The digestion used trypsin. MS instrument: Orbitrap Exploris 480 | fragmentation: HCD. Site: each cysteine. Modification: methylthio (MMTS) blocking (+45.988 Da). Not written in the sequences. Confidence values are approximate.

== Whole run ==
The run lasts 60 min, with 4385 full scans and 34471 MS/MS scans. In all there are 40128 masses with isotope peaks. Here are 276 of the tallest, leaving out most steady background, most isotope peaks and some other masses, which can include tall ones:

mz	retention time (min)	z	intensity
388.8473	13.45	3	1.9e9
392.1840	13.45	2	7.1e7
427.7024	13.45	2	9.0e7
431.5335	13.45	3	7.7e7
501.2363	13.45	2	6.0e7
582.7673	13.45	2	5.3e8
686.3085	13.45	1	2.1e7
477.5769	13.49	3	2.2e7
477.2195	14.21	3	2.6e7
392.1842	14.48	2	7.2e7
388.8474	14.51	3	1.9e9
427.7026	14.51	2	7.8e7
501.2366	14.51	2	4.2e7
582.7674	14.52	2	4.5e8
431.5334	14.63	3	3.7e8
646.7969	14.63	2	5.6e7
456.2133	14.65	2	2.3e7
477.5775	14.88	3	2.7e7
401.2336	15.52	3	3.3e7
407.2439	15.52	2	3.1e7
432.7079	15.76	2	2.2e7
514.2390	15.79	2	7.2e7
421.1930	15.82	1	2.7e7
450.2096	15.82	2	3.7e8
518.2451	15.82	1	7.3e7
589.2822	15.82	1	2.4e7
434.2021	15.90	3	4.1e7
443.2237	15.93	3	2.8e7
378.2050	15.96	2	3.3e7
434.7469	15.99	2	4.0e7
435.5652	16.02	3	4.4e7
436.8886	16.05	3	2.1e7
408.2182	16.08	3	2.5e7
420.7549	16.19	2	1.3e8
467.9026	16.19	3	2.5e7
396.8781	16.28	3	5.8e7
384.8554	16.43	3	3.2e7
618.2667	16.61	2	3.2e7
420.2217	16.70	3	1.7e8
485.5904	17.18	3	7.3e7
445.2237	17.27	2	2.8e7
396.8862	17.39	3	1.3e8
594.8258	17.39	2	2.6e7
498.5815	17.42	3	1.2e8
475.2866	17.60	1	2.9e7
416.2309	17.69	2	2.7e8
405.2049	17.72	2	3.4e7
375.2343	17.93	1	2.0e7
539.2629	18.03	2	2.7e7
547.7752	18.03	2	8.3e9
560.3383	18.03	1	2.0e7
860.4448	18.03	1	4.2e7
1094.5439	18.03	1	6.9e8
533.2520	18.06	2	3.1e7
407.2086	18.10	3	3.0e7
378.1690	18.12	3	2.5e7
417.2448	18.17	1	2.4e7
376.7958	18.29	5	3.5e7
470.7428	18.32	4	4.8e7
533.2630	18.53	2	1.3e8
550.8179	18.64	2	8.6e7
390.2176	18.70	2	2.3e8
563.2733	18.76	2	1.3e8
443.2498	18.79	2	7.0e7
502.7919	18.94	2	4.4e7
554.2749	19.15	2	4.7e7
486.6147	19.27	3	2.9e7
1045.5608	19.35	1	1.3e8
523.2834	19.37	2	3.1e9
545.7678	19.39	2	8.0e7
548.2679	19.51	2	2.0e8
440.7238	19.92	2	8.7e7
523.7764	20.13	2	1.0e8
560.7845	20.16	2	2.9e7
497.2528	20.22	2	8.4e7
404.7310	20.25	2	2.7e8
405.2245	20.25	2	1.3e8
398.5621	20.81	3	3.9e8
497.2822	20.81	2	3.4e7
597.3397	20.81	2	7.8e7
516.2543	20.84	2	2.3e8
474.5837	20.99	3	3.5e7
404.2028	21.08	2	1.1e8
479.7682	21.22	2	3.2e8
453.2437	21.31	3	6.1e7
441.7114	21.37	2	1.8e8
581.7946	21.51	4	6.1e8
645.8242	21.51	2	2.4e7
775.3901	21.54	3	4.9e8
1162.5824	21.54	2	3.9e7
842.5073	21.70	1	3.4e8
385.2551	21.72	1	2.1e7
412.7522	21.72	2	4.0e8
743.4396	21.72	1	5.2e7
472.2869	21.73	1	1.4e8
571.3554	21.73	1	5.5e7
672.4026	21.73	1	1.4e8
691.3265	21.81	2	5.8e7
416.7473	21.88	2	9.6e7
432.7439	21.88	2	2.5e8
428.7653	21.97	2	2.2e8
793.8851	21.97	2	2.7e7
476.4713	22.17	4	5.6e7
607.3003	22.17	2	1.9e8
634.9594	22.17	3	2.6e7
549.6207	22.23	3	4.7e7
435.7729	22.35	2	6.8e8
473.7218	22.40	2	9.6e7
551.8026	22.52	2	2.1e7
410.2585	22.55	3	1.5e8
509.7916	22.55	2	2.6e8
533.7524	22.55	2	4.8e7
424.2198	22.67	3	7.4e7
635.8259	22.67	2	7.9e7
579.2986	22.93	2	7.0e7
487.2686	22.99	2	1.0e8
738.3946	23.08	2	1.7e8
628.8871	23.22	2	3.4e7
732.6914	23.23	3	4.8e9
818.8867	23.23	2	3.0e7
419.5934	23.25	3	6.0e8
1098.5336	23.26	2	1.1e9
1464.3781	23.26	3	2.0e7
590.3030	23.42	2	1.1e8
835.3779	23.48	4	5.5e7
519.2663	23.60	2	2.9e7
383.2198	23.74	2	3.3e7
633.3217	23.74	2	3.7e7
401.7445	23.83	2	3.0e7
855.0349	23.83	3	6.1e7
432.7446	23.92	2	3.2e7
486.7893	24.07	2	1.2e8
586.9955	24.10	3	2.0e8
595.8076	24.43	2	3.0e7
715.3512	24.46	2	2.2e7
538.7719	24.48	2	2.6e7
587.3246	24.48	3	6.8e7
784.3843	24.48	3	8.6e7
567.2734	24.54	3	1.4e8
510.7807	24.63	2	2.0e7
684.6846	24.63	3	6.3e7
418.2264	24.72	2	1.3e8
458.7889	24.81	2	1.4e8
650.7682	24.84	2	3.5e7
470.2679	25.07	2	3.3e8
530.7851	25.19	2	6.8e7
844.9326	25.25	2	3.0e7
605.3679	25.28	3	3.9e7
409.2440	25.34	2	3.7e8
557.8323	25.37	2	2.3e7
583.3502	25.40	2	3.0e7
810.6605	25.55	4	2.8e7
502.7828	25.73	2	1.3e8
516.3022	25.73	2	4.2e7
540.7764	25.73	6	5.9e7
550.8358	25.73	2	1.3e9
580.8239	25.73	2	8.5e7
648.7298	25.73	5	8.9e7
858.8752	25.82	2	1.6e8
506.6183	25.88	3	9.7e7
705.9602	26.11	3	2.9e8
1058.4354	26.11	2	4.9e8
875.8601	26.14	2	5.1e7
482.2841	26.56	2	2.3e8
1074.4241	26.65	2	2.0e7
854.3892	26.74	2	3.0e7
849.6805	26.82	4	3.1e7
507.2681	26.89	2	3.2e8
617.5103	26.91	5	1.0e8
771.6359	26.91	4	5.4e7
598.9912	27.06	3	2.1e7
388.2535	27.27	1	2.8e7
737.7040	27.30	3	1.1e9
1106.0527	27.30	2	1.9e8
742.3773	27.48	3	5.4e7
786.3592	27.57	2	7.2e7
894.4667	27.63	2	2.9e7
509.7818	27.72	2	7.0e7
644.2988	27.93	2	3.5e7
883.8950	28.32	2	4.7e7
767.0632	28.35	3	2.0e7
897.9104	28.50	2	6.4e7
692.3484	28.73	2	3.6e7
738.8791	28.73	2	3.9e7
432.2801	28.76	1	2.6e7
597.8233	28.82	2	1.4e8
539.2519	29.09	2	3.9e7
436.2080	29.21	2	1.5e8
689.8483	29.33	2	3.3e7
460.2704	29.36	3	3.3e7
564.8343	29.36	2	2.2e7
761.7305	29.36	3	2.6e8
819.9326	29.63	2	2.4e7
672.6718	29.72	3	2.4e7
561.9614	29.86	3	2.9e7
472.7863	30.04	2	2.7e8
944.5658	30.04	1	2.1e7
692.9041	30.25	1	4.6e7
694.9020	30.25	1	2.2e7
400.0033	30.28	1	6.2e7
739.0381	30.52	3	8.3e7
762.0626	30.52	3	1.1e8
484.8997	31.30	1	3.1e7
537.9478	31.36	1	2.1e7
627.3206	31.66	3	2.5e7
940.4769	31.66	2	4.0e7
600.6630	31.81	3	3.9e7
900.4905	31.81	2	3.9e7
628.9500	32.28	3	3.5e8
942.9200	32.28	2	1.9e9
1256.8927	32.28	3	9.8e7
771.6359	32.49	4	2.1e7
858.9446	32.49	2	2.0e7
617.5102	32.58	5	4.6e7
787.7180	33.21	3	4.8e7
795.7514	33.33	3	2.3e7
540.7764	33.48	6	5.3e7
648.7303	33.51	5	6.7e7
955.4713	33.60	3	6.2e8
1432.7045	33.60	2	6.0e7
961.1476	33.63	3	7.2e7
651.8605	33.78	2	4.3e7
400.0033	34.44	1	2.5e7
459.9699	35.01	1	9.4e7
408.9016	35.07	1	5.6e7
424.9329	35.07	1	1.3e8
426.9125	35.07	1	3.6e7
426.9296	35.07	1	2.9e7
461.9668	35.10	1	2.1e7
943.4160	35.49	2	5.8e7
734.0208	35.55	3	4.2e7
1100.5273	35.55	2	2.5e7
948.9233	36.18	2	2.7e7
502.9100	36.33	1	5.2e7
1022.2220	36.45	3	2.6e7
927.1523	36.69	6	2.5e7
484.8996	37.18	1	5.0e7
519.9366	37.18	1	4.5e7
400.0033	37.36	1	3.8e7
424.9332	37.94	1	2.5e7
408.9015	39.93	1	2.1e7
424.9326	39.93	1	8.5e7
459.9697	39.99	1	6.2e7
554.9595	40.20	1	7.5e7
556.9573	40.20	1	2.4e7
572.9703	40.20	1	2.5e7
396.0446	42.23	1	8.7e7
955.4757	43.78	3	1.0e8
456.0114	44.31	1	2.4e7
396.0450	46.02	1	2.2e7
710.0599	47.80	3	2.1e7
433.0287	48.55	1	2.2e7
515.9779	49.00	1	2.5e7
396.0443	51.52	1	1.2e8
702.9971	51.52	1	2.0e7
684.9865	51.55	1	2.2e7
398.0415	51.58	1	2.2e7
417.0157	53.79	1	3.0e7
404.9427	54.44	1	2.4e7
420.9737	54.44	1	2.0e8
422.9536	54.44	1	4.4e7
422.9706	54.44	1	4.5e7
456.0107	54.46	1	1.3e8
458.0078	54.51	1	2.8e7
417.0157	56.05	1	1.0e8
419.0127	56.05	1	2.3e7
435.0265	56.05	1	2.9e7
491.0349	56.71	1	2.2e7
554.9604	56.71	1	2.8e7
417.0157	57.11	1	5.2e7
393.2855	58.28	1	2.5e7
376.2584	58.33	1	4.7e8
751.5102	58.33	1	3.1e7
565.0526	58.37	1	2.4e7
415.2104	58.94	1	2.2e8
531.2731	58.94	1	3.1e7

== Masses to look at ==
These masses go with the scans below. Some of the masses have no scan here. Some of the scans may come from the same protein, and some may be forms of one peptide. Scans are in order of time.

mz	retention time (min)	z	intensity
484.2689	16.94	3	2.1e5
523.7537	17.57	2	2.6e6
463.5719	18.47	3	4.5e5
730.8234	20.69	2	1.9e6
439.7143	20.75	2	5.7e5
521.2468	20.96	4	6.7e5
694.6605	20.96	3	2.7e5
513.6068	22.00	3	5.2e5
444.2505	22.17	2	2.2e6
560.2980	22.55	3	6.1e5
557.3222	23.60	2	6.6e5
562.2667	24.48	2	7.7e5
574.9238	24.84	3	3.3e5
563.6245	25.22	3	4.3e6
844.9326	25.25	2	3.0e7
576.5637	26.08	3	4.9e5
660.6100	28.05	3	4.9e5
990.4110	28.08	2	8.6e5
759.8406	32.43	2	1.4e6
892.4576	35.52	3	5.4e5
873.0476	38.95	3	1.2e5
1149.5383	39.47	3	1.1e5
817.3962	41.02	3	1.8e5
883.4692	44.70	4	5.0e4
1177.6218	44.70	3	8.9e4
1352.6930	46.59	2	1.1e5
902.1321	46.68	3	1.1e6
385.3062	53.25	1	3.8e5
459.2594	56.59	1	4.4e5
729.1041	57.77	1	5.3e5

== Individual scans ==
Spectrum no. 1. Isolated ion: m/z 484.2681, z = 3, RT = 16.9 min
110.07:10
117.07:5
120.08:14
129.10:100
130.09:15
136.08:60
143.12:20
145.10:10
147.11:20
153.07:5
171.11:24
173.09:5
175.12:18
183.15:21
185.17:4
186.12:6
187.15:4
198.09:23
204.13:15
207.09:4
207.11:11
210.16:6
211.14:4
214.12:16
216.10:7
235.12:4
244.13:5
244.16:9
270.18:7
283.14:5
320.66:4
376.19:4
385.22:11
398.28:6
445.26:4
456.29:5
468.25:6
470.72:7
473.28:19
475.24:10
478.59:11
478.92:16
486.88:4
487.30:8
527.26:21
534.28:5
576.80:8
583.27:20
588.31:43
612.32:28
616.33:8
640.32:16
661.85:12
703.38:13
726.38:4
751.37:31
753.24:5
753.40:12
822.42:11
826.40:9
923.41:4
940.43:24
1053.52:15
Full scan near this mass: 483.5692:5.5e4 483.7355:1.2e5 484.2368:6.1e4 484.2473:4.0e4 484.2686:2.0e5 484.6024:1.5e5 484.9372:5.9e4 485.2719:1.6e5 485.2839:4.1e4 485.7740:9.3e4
Fragment matches: y1 at 147.11, y2 at 204.13, y4 at 468.25, y5 at 583.27, y7 at 826.40, y8 at 940.43, y8++ at 470.72, y9 at 1053.52, y9++ at 527.26, y10++ at 576.80, y11++ at 612.32, y12++ at 661.85, b4 at 398.28, y1-H2O at 129.10, y1-NH3 at 130.09, y2-H2O at 186.12, y8-NH3 at 923.41, b2-H2O at 210.16, b2-NH3 at 211.14, p-NH3+++ at 478.59, internal-VAV at 270.18, immonium Y at 136.08, p-NH3+++ 13C at 478.92
Rank 1: KVAVINDKDTYGK
Probability: 99%

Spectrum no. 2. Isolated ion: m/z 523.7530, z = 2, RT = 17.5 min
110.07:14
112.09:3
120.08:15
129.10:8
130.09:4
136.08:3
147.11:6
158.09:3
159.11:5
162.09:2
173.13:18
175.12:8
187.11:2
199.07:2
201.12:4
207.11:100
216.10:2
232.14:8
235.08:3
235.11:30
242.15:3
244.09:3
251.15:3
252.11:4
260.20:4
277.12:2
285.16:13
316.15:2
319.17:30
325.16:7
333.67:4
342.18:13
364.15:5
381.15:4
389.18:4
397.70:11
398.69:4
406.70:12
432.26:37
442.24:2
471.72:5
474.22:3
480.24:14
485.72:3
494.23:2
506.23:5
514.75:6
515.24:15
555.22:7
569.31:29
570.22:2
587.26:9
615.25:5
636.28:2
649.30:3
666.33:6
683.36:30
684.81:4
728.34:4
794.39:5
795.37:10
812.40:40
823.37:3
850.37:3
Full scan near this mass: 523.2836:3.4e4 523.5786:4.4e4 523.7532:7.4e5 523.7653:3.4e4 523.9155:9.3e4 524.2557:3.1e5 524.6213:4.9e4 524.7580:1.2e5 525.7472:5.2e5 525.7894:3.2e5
Fragment matches: y1 at 175.12, y2 at 232.14, y3 at 319.17, y4 at 432.26, y5 at 569.31, y5++ at 285.16, y6 at 683.36, y6++ at 342.18, y7 at 812.40, y7++ at 406.70, y8++ at 480.24, b2 at 235.11, b3 at 364.15, b5 at 615.25, b6 at 728.34, y1-NH3 at 158.09, y6-NH3 at 666.33, y6-NH3++ at 333.67, y7-H2O at 794.39, y7-NH3 at 795.37, y7-H2O++ at 397.70, y8-NH3++ at 471.72, a2 at 207.11, a5 at 587.26, p-H2O++ at 514.75, p-NH3++ at 515.24, internal-LS-CO at 173.13, internal-LS at 201.12, internal-EN-CO at 216.10, internal-EN at 244.09, internal-HL at 251.15, internal-NH at 252.11, internal-FE at 277.12, internal-ENH at 381.15, internal-ENHL at 494.23, immonium H at 110.07, immonium R-NH3 at 112.09, immonium F at 120.08
Rank 1: SFENHLSGR
Probability: 99%

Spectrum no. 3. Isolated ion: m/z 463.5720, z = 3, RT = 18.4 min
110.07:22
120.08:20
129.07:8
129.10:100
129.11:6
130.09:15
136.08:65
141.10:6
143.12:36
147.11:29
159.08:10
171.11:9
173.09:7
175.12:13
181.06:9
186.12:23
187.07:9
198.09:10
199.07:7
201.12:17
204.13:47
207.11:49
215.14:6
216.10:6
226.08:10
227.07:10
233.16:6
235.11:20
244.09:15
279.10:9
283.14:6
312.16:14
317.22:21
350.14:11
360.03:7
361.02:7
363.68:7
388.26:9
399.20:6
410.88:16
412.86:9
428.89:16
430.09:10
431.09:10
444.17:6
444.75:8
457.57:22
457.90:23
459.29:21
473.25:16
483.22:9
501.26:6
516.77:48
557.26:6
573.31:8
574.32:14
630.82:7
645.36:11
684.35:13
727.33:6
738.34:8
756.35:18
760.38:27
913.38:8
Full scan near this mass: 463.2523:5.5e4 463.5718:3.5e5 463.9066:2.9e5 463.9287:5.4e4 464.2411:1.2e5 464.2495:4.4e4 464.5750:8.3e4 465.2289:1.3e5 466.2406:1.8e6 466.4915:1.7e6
Fragment matches: y1 at 147.11, y2 at 204.13, y3 at 317.22, y4 at 388.26, y5 at 459.29, y6 at 574.32, y7 at 645.36, y8 at 760.38, y9++ at 444.75, y10++ at 473.25, y11++ at 516.77, y12++ at 573.31, y13++ at 630.82, b2 at 244.09, y1-H2O at 129.10, y1-NH3 at 130.09, y2-H2O at 186.12, b2-H2O at 226.08, b2-NH3 at 227.07, b5-H2O at 483.22, b7-NH3 at 727.33, b7-H2O++ at 363.68, b8-H2O++ at 399.20, b9-NH3 at 913.38, a2 at 216.10, p-H2O+++ at 457.57, p-NH3+++ at 457.90
Rank 1: QDISGKDADAALGK
Probability: 99%

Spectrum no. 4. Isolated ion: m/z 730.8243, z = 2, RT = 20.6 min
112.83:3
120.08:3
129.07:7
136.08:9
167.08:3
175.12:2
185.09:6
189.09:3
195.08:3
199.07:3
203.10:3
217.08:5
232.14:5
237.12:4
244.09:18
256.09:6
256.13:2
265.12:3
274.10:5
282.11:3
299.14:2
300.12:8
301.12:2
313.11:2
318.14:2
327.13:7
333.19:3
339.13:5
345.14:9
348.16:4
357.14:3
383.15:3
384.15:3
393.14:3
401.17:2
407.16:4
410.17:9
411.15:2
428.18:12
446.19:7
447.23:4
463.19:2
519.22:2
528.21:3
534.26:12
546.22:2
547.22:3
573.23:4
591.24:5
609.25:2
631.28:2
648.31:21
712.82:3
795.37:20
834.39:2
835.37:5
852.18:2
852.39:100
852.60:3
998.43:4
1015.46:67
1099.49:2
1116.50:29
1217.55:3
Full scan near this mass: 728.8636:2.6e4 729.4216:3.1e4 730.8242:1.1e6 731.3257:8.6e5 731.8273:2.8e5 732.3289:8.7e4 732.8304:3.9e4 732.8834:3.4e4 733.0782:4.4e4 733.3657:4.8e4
Fragment matches: y1 at 175.12, y2 at 232.14, y3 at 333.19, y4 at 447.23, y5 at 534.26, y6 at 648.31, y7 at 795.37, y8 at 852.39, y9 at 1015.46, y10 at 1116.50, y11 at 1217.55, b2 at 129.07, b3 at 244.09, b4 at 345.14, b5 at 446.19, b6 at 609.25, y6-NH3 at 631.28, y8-H2O at 834.39, y8-NH3 at 835.37, y9-NH3 at 998.43, y10-NH3 at 1099.49, b4-H2O at 327.13, b5-H2O at 428.18, b6-H2O at 591.24, internal-TT-H2O at 185.09, internal-DT-CO at 189.09, internal-DT-H2O at 199.07, internal-TT at 203.10, internal-DT at 217.08, internal-TY-CO at 237.12, internal-GDT-H2O at 256.09, internal-TY at 265.12, internal-GDT at 274.10, immonium F at 120.08, immonium Y at 136.08
Rank 1: AGDTTYGFNSNTGR
Probability: 99%

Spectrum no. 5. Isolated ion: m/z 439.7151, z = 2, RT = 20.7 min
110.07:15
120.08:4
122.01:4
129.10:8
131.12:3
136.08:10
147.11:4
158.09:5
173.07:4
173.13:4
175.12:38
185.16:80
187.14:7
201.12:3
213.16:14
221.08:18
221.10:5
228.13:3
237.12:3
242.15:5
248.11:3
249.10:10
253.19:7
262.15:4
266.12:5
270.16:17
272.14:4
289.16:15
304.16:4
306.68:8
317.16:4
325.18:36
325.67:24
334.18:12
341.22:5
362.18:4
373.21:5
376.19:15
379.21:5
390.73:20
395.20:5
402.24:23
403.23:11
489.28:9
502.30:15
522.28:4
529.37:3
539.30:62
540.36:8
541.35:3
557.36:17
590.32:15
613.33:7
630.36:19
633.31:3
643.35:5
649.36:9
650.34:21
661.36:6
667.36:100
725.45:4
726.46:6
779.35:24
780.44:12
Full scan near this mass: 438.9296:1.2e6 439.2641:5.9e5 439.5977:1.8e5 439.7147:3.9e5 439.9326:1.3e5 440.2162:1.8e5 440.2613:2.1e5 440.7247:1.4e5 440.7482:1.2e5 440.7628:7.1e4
Fragment matches: y1 at 175.12, y2 at 304.16, y3 at 403.23, y4 at 502.30, y5 at 630.36, y6 at 779.35, y1-NH3 at 158.09, y5-NH3 at 613.33, y5-H2O++ at 306.68, a2 at 221.08
Rank 1: VCQVVER
Probability: 99%

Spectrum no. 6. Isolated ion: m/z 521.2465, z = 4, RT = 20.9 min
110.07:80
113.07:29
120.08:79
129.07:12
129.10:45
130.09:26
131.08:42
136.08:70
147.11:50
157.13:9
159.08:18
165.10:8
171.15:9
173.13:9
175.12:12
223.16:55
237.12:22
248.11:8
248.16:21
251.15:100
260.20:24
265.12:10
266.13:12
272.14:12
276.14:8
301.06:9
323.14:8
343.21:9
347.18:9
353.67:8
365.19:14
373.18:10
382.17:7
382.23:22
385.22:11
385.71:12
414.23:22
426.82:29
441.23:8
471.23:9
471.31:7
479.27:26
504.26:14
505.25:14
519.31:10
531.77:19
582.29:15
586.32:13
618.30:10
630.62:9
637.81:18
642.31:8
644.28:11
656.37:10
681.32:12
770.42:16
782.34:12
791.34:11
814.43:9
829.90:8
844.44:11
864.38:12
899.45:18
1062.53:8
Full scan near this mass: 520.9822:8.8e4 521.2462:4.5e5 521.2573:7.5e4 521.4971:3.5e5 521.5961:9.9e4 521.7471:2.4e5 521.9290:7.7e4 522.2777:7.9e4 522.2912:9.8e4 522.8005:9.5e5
Fragment matches: y1 at 147.11, y2 at 248.16, y5 at 519.31, y6 at 656.37, y7 at 770.42, y7++ at 385.71, y8 at 899.45, y9 at 1062.53, y9++ at 531.77, y10++ at 582.29, y14++ at 829.90, b2 at 159.08, b7 at 644.28, b8 at 791.34, b14++ at 782.34, y1-H2O at 129.10, y1-NH3 at 130.09, y8-H2O++ at 441.23, y11-NH3++ at 637.81, a2 at 131.08, internal-GA at 129.07, internal-TY-CO at 237.12, internal-TY at 265.12, internal-GAH at 266.13, internal-FQ at 276.14, immonium H at 110.07, immonium F at 120.08, immonium Y at 136.08
Rank 1: GTGAHGYFQTYENHSALTK
Probability: 99%

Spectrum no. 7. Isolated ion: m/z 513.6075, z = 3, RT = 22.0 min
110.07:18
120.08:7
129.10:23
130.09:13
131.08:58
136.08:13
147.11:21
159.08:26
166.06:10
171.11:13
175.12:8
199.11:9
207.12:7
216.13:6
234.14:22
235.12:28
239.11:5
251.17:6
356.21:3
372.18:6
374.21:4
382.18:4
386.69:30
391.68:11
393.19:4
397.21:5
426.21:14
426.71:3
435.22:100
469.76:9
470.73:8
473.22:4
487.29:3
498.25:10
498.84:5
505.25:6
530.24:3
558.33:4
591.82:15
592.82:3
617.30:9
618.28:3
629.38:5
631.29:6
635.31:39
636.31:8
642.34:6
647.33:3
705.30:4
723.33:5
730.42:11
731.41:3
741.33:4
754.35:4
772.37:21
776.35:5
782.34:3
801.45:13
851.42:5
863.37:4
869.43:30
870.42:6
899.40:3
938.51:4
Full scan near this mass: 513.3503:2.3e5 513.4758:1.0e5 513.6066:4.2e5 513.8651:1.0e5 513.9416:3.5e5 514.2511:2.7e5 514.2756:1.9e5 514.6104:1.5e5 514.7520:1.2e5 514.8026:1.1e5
Fragment matches: y1 at 175.12, y3 at 374.21, y4 at 487.29, y5 at 558.33, y6 at 629.38, y7 at 730.42, y8 at 801.45, y9 at 938.51, y9++ at 469.76, y11++ at 591.82, y12++ at 642.34, b2 at 159.08, a2 at 131.08, immonium H at 110.07, immonium F at 120.08
Rank 1: ASPTPFHATAALAQR
Probability: 99%

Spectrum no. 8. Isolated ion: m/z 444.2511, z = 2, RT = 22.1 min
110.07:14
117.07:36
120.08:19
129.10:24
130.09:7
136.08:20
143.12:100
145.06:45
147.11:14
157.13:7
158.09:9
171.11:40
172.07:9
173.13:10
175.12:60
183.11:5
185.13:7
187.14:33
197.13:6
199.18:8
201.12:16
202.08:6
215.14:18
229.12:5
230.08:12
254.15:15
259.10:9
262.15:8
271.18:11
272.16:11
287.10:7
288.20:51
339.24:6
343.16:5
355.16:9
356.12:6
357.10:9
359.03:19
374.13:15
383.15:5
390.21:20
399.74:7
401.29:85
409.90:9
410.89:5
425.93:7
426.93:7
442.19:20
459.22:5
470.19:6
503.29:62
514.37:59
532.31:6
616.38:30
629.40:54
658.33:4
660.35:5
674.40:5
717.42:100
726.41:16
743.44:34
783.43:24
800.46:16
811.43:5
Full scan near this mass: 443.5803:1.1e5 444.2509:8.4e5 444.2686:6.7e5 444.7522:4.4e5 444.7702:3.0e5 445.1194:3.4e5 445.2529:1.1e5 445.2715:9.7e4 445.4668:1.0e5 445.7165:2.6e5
Fragment matches: y1 at 175.12, y2 at 288.20, y3 at 401.29, y4 at 514.37, y5 at 629.40, y6 at 743.44, y7 at 800.46, b2 at 145.06, b3 at 259.10, b4 at 374.13, y1-NH3 at 158.09, y2-NH3 at 271.18, y6-NH3 at 726.41, y7-NH3 at 783.43, b4-H2O at 356.12, b4-NH3 at 357.10, b5-NH3 at 470.19, a2 at 117.07, internal-GN at 172.07, internal-DL-CO at 201.12, internal-ND-CO at 202.08, internal-DL at 229.12, internal-ND at 230.08, internal-GND at 287.10, internal-NDL at 343.16
Rank 1: SGNDLILR
Probability: 99%

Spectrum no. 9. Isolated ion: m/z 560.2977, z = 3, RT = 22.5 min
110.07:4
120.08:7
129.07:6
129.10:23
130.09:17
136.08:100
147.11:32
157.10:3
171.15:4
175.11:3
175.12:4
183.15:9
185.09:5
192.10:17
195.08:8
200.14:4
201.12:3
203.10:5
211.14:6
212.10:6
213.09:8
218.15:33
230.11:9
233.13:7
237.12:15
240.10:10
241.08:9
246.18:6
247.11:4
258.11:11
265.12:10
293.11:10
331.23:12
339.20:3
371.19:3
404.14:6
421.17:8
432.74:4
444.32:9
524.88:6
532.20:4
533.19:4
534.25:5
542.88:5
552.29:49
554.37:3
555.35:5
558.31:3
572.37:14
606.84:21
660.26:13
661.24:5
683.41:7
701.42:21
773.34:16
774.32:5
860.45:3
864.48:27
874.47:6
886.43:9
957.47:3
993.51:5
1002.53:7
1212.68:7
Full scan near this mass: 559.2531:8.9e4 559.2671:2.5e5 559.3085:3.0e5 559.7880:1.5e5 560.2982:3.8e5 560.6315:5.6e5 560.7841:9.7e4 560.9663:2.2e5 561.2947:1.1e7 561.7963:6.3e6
Fragment matches: y1 at 147.11, y2 at 246.18, y7 at 874.47, y8 at 1002.53, y9++ at 558.31, y10 at 1212.68, y10++ at 606.84, b2 at 265.12, y1-H2O at 129.10, y1-NH3 at 130.09, b2-H2O at 247.11, a2 at 237.12, internal-PLQ at 339.20, immonium H at 110.07, immonium Y at 136.08
Rank 1: YTTTPLQYNHTLVK
Probability: 99%

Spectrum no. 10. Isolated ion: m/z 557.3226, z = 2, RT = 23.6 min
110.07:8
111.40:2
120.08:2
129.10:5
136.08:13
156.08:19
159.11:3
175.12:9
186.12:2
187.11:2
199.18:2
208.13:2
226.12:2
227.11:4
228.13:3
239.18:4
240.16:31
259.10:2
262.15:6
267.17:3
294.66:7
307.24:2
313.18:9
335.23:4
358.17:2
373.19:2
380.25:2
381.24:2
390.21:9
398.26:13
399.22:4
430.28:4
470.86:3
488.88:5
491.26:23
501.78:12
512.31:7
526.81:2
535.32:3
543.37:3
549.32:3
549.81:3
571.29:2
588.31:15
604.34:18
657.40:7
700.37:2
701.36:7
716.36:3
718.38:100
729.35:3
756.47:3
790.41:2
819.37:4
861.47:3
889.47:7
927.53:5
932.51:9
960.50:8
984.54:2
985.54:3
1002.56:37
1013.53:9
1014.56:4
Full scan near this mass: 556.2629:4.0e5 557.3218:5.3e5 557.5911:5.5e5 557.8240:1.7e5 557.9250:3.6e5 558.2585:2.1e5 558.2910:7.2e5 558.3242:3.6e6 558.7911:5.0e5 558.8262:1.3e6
Fragment matches: y1 at 175.12, y4 at 430.28, y5 at 543.37, y6 at 657.40, y7 at 756.47, y9 at 927.53, y10 at 1014.56, b2 at 187.11, b4 at 358.17, b6 at 571.29, b3-H2O at 226.12, a2 at 159.11
Rank 1: VSGNVNIAALR
Probability: 90%

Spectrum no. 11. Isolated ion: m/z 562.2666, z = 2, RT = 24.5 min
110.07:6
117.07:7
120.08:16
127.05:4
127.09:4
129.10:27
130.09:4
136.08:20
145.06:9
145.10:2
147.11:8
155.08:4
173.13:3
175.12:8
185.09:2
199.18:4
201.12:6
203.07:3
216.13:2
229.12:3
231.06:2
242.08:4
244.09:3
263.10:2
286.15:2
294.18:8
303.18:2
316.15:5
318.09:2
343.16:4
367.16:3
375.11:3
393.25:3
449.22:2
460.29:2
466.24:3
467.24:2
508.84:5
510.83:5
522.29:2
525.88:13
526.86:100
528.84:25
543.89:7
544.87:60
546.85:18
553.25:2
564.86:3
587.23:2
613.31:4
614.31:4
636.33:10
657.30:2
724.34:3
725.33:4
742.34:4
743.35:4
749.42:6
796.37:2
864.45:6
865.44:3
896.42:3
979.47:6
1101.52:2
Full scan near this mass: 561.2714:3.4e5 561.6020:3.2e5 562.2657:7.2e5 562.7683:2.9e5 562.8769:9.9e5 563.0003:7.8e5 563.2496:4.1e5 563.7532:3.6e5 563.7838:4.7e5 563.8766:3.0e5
Fragment matches: y1 at 147.11, y2 at 294.18, y3 at 393.25, y4 at 522.29, y5 at 636.33, y6 at 749.42, y7 at 864.45, y8 at 979.47, b2 at 145.06, b4 at 375.11, y1-H2O at 129.10, y1-NH3 at 130.09, b2-H2O at 127.05, b3-H2O at 242.08, a2 at 117.07, immonium F at 120.08
Rank 1: GSDDINEVFK
Probability: 99%

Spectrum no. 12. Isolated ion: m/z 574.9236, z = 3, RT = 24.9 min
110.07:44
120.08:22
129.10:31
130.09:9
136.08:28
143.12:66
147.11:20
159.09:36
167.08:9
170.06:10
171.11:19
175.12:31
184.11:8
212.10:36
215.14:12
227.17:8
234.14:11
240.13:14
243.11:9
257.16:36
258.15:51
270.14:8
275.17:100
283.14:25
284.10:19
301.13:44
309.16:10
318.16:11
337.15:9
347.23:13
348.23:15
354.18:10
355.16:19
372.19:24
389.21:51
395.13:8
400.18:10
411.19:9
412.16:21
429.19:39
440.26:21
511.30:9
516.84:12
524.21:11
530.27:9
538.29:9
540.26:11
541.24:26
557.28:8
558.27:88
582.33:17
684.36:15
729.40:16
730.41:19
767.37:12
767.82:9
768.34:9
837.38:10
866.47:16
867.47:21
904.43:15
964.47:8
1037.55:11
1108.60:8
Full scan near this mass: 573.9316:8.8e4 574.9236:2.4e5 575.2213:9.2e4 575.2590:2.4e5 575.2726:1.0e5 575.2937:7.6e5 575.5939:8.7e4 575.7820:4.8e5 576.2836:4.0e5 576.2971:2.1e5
Fragment matches: y1 at 175.12, y4 at 538.29, y6 at 767.37, y7 at 904.43, b2 at 171.11, y12-H2O++ at 767.82, a2 at 143.12, immonium H at 110.07, immonium Y at 136.08
Rank 1: GIELCEQHNDYVTR
Probability: 90%

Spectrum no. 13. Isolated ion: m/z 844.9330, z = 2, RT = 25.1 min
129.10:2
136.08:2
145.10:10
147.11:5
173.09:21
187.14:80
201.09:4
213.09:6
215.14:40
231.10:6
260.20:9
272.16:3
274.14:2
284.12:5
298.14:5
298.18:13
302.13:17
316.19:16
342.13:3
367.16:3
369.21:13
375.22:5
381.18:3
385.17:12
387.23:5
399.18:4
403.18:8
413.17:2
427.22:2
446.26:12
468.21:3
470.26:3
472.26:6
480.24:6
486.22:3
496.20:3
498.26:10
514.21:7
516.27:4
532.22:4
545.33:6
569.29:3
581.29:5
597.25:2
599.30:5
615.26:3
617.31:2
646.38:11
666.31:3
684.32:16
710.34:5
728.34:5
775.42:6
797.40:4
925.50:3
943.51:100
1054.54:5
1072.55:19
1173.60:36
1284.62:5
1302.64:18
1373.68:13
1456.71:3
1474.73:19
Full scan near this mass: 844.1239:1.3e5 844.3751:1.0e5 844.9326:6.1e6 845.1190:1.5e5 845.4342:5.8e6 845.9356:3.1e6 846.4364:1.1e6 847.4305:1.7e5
Fragment matches: y1 at 147.11, y2 at 260.20, y3 at 375.22, y4 at 446.26, y5 at 545.33, y6 at 646.38, y7 at 775.42, y9 at 943.51, y9++ at 472.26, y10 at 1072.55, y11 at 1173.60, y12 at 1302.64, y13 at 1373.68, y14 at 1474.73, b2 at 215.14, b3 at 316.19, b4 at 387.23, b5 at 516.27, b6 at 617.31, y1-H2O at 129.10, y9-H2O at 925.50, y10-H2O at 1054.54, y12-H2O at 1284.62, y14-H2O at 1456.71, b3-H2O at 298.18, b4-H2O at 369.21, b5-H2O at 498.26, b6-H2O at 599.30, b7-H2O at 728.34, a2 at 187.14, internal-TA-CO at 145.10, internal-TA at 173.09, internal-AE at 201.09, internal-ET-H2O at 213.09, internal-ET at 231.10, internal-TVA at 272.16, internal-TAE-H2O at 284.12, internal-EPA at 298.14, internal-TAE at 302.13, internal-TEPA at 399.18, internal-TAET at 403.18, internal-PAETVA at 569.29
Rank 1: TITAETEPAETVADLK
Probability: 99%

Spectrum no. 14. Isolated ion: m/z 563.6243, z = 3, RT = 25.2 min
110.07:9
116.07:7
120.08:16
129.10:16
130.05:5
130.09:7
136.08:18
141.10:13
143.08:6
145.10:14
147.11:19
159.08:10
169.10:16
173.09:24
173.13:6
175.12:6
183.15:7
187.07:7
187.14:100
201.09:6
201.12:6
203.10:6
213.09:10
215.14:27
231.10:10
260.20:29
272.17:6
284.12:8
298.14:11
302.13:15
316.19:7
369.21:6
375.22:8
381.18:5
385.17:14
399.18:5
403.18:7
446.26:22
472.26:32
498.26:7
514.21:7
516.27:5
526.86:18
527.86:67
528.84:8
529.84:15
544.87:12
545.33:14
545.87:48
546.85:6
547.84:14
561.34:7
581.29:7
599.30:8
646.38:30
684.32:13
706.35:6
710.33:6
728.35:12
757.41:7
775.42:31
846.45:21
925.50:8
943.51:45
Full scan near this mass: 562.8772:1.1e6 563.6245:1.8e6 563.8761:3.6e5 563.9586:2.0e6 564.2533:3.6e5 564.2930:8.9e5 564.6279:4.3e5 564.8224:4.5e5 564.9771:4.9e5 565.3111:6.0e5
Same neutral mass as scan 13, at another charge and at about the same time. Recurring here: that scan's y2, y3, y4, y5, y6, y7, y9 and y9++.
Fragment matches: y1 at 147.11, y2 at 260.20, y3 at 375.22, y4 at 446.26, y5 at 545.33, y6 at 646.38, y7 at 775.42, y8 at 846.45, y9 at 943.51, y9++ at 472.26, b2 at 215.14, b3 at 316.19, b5 at 516.27, y1-H2O at 129.10, y1-NH3 at 130.09, y7-H2O at 757.41, y9-H2O at 925.50, b4-H2O at 369.21, b5-H2O at 498.26, b6-H2O at 599.30, b7-H2O at 728.35, a2 at 187.14, internal-PA-CO at 141.10, internal-TA-CO at 145.10, internal-AD-CO at 159.08, internal-PA at 169.10, internal-TA at 173.09, internal-TV-CO at 173.13, internal-AD at 187.07, internal-AE at 201.09, internal-TV at 201.12, internal-ET-CO at 203.10, internal-ET-H2O at 213.09, internal-ET at 231.10, internal-TAE-H2O at 284.12, internal-EPA at 298.14, internal-TAE at 302.13, internal-TAET at 403.18
Rank 1: TITAETEPAETVADLK
Probability: 99%

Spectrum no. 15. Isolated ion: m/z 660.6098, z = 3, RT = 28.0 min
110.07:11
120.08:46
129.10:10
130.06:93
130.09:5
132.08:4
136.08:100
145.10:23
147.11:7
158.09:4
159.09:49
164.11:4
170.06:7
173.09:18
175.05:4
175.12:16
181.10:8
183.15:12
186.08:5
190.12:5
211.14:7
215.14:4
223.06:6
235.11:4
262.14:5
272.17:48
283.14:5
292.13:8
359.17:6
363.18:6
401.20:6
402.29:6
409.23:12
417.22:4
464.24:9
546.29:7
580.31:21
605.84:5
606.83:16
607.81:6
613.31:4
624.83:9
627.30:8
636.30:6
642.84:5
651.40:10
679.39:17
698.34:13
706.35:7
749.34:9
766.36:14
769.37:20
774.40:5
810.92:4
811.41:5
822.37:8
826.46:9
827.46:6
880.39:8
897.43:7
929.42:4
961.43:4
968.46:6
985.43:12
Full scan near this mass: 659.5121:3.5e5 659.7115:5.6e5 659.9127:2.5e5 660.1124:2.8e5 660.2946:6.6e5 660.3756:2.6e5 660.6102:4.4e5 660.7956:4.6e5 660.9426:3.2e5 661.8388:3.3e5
Fragment matches: y1 at 147.11, y2 at 262.14, y3 at 363.18, y4 at 464.24, y5 at 627.30, y6 at 698.34, y7 at 769.37, y8 at 897.43, y1-H2O at 129.10, y1-NH3 at 130.09, y3-H2O++ at 173.09, y8-NH3 at 880.39, a2 at 223.06, immonium F at 120.08, immonium Y at 136.08
Rank 1: TCNFSYSAYQAAYTTDK
Probability: 99%

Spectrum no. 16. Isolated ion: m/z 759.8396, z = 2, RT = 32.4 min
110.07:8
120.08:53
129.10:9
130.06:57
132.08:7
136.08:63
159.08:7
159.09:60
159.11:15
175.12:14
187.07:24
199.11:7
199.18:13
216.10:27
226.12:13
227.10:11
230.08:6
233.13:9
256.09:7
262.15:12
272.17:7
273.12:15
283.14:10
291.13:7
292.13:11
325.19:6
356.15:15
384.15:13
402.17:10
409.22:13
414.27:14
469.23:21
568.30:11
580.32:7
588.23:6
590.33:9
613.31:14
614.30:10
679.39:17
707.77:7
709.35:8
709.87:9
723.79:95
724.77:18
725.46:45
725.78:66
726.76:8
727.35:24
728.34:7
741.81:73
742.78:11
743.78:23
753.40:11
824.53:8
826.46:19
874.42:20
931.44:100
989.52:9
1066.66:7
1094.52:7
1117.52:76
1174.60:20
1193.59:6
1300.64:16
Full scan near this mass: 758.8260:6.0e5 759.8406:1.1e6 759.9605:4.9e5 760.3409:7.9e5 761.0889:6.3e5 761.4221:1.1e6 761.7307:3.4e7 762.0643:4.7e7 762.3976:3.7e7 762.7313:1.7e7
Fragment matches: y1 at 175.12, y2 at 262.15, y3 at 409.22, y5 at 613.31, y6 at 727.35, y7 at 874.42, y8 at 931.44, y9 at 1117.52, b2 at 187.07, b4 at 402.17, b3-H2O at 256.09, b4-H2O at 384.15, a2 at 159.08, immonium F at 120.08, immonium W at 159.09
Rank 1: ADSQWGFNGFFSR
Probability: 99%

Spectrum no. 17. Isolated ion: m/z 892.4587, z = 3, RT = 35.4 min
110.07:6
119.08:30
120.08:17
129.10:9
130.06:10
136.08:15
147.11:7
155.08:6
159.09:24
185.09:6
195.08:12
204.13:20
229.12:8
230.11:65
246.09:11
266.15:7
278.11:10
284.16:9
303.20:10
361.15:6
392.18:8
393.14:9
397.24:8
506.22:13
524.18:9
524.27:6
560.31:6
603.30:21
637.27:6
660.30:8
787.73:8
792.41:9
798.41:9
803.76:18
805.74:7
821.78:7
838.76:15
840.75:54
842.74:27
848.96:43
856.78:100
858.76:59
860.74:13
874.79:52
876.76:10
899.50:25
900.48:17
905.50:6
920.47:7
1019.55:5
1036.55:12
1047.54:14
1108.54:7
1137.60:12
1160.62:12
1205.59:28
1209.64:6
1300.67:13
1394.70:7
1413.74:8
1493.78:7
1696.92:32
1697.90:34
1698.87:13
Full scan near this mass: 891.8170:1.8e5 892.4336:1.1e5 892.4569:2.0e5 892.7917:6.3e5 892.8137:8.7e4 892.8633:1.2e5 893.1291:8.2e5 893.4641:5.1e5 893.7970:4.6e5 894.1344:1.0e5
Fragment matches: y1 at 147.11, y2 at 204.13, y3 at 303.20, y5 at 560.31, y8 at 899.50, y9 at 1036.55, y10 at 1137.60, y11 at 1300.67, y12 at 1413.74, y15 at 1696.92, y15++ at 848.96, y16++ at 905.50, y18++ at 1019.55, b2 at 230.11, b3 at 361.15, y1-H2O at 129.10, internal-PSV-H2O at 266.15, internal-PSV at 284.16, internal-YDL at 392.18, internal-NYD at 393.14, internal-IPSV at 397.24, internal-NYDL at 506.22, internal-MNYD at 524.18, immonium H at 110.07, immonium Y at 136.08, immonium W at 159.09
Rank 1: TQMNYDLIPSVIYTHPEIAWVGK
Probability: 99%

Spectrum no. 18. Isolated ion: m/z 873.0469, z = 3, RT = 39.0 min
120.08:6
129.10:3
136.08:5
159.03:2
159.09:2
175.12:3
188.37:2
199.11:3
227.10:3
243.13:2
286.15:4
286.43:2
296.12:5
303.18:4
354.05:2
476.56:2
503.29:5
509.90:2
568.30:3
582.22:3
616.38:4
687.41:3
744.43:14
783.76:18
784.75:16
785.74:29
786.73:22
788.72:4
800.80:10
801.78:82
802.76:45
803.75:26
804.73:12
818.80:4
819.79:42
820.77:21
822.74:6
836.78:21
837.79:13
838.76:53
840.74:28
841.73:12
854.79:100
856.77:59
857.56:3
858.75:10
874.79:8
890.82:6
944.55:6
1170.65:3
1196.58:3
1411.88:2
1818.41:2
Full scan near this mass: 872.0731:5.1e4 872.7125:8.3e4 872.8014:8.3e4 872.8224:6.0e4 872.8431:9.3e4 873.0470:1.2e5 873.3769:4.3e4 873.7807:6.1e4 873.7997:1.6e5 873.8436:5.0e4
Fragment matches: y1 at 175.12, y3 at 303.18, y5 at 503.29, y6 at 616.38, y7 at 687.41, y8 at 744.43, y10 at 944.55, y12 at 1170.65, b2 at 286.15, b4 at 582.22, immonium F at 120.08, immonium W at 159.09
Rank 1: VWCFLGDGECDEPESLGAISLAGR with an M+1 precursor
Probability: 90%

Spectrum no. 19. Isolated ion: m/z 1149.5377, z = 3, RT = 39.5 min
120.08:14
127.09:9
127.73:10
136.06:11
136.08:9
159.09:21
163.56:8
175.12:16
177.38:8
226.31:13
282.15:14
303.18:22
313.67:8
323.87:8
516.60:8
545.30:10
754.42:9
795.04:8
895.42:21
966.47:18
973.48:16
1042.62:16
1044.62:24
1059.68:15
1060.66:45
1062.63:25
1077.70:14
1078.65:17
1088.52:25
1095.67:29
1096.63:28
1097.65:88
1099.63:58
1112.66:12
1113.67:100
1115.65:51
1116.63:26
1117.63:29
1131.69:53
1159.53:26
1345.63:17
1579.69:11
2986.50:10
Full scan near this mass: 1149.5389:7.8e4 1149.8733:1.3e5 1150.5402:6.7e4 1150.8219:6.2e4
Fragment matches: y1 at 175.12, y2 at 303.18, y4 at 545.30, y8 at 973.48, y9 at 1088.52, y10 at 1159.53, y11 at 1345.63, y13 at 1579.69, immonium F at 120.08, immonium W at 159.09
Rank 1: DMPTTPENIANQVQIDVSFWADNGEQLEQR with an M+1 precursor
Probability: 85%
Not ruled out: something else (confidence 15%)

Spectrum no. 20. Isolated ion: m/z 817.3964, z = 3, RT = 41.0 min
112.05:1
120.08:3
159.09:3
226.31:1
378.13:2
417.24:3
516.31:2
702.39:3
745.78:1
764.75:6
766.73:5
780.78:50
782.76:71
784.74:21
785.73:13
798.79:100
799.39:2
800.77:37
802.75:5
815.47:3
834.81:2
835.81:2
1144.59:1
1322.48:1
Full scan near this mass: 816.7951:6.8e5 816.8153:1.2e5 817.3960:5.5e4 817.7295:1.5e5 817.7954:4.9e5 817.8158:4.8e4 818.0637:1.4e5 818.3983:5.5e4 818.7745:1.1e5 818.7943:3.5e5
Fragment matches: y4 at 417.24, y5 at 516.31, y6 at 702.39, y7 at 815.47, y10 at 1144.59, immonium F at 120.08, immonium W at 159.09
Rank 1: LTPNNCDELLFDDVLWVAQAK
Probability: 90%

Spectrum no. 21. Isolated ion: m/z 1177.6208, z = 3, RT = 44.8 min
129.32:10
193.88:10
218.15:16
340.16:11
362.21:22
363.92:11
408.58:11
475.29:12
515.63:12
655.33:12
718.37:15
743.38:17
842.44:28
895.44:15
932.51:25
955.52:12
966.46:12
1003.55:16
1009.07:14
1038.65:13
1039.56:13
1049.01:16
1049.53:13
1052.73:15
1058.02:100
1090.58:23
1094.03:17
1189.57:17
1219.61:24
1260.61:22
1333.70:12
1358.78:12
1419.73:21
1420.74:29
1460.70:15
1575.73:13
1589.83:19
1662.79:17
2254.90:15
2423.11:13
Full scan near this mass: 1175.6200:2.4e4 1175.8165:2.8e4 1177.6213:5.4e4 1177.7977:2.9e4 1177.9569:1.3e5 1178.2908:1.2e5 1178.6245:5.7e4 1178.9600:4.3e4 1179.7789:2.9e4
Fragment matches: y2 at 218.15, y4 at 362.21, y5 at 475.29, y7 at 718.37, y9 at 932.51, y10 at 1003.55, y11 at 1090.58, y12 at 1219.61, y14 at 1419.73, y16 at 1589.83, b7 at 743.38, b8 at 842.44, b9 at 955.52, b10-NH3 at 1039.56, y14 13C at 1420.74
Rank 1: AMLQDIAVLTGGTVISEEIGLSLESATLENLGSAK
Probability: 90%

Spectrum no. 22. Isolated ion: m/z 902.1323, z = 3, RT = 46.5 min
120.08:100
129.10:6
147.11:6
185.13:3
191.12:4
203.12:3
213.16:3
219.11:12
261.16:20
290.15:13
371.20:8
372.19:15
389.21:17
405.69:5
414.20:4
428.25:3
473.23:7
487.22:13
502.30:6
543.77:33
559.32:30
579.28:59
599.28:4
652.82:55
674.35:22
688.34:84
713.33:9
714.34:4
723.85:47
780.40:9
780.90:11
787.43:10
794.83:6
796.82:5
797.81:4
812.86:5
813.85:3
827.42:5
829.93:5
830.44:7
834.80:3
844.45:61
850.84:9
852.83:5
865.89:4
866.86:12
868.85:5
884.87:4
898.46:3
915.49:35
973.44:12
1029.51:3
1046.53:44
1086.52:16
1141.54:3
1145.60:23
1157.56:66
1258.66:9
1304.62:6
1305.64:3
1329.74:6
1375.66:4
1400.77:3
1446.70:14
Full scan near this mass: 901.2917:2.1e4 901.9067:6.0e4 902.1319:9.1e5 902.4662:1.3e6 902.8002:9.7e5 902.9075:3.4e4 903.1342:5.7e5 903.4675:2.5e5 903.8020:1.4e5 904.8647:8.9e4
Fragment matches: y1 at 147.11, y2 at 261.16, y3 at 389.21, y4 at 502.30, y5 at 559.32, y6 at 674.35, y7 at 787.43, y8 at 844.45, y9 at 915.49, y10 at 1046.53, y11 at 1145.60, y14 at 1400.77, b6 at 599.28, b7 at 713.33, b9 at 973.44, b10 at 1086.52, b11 at 1157.56, b12 at 1304.62, b13 at 1375.66, b14 at 1446.70, y1-H2O at 129.10, y3-H2O at 371.20, y3-NH3 at 372.19, y8-NH3 at 827.42, y9-NH3 at 898.46, y10-NH3 at 1029.51, internal-LA at 185.13, internal-AF-CO at 191.12, internal-LV at 213.16, internal-AF at 219.11, internal-AFA at 290.15, internal-DGIQ at 414.20, immonium F at 120.08
Rank 1: FPDPAANPYLAFAALVMAGLDGIQNK
Probability: 85%
Not ruled out: PFDPAANPYLAFAALVMAGLDGIQNK (confidence 10%)
These differ by one swap of neighbours.

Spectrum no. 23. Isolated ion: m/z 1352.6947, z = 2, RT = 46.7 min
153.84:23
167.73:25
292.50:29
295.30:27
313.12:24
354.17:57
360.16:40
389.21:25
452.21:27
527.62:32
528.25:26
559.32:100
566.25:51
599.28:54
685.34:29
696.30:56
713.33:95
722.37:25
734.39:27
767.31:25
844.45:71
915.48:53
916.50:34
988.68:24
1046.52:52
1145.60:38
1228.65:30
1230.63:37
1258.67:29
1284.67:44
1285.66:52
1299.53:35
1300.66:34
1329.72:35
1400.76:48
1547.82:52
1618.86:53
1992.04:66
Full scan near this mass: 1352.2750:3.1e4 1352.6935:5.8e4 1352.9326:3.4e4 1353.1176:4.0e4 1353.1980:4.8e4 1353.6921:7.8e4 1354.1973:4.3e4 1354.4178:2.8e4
The same neutral mass as scan 22, at another charge and at about the same time. Recurring here: that scan's b7, y3, y5, y8, y9, y10, y11 and y14.
Fragment matches: y3 at 389.21, y5 at 559.32, y8 at 844.45, y9 at 915.48, y10 at 1046.52, y11 at 1145.60, y12 at 1258.67, y13 at 1329.72, y14 at 1400.76, y15 at 1547.82, y16 at 1618.86, y19 at 1992.04, y24++ at 1230.63, b3 at 360.16, b5 at 528.25, b6 at 599.28, b7 at 713.33, b7-NH3 at 696.30, internal-PAAN at 354.17, internal-PDPAA at 452.21, internal-PDPAAN at 566.25
Rank 1: FPDPAANPYLAFAALVMAGLDGIQNK
Probability: 99%

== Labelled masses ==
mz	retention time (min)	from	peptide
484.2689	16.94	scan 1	KVAVINDKDTYGK
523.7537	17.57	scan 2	SFENHLSGR
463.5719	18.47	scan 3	QDISGKDADAALGK
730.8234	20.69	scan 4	AGDTTYGFNSNTGR
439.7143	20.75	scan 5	VCQVVER
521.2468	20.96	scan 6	GTGAHGYFQTYENHSALTK
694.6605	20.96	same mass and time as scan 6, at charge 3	GTGAHGYFQTYENHSALTK
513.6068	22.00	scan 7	ASPTPFHATAALAQR
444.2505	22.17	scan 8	SGNDLILR
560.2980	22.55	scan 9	YTTTPLQYNHTLVK
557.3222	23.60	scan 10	VSGNVNIAALR
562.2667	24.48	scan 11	GSDDINEVFK
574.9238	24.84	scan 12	GIELCEQHNDYVTR
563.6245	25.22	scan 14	TITAETEPAETVADLK
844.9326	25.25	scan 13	TITAETEPAETVADLK
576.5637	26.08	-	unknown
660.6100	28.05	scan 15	TCNFSYSAYQAAYTTDK
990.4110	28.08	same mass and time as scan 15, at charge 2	TCNFSYSAYQAAYTTDK
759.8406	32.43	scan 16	ADSQWGFNGFFSR
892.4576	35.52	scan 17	TQMNYDLIPSVIYTHPEIAWVGK
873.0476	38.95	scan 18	VWCFLGDGECDEPESLGAISLAGR with an M+1 precursor
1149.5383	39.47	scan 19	DMPTTPENIANQVQIDVSFWADNGEQLEQR with an M+1 precursor
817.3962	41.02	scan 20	LTPNNCDELLFDDVLWVAQAK
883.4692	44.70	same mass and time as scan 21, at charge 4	AMLQDIAVLTGGTVISEEIGLSLESATLENLGSAK
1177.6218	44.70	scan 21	AMLQDIAVLTGGTVISEEIGLSLESATLENLGSAK
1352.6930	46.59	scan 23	FPDPAANPYLAFAALVMAGLDGIQNK
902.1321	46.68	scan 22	FPDPAANPYLAFAALVMAGLDGIQNK
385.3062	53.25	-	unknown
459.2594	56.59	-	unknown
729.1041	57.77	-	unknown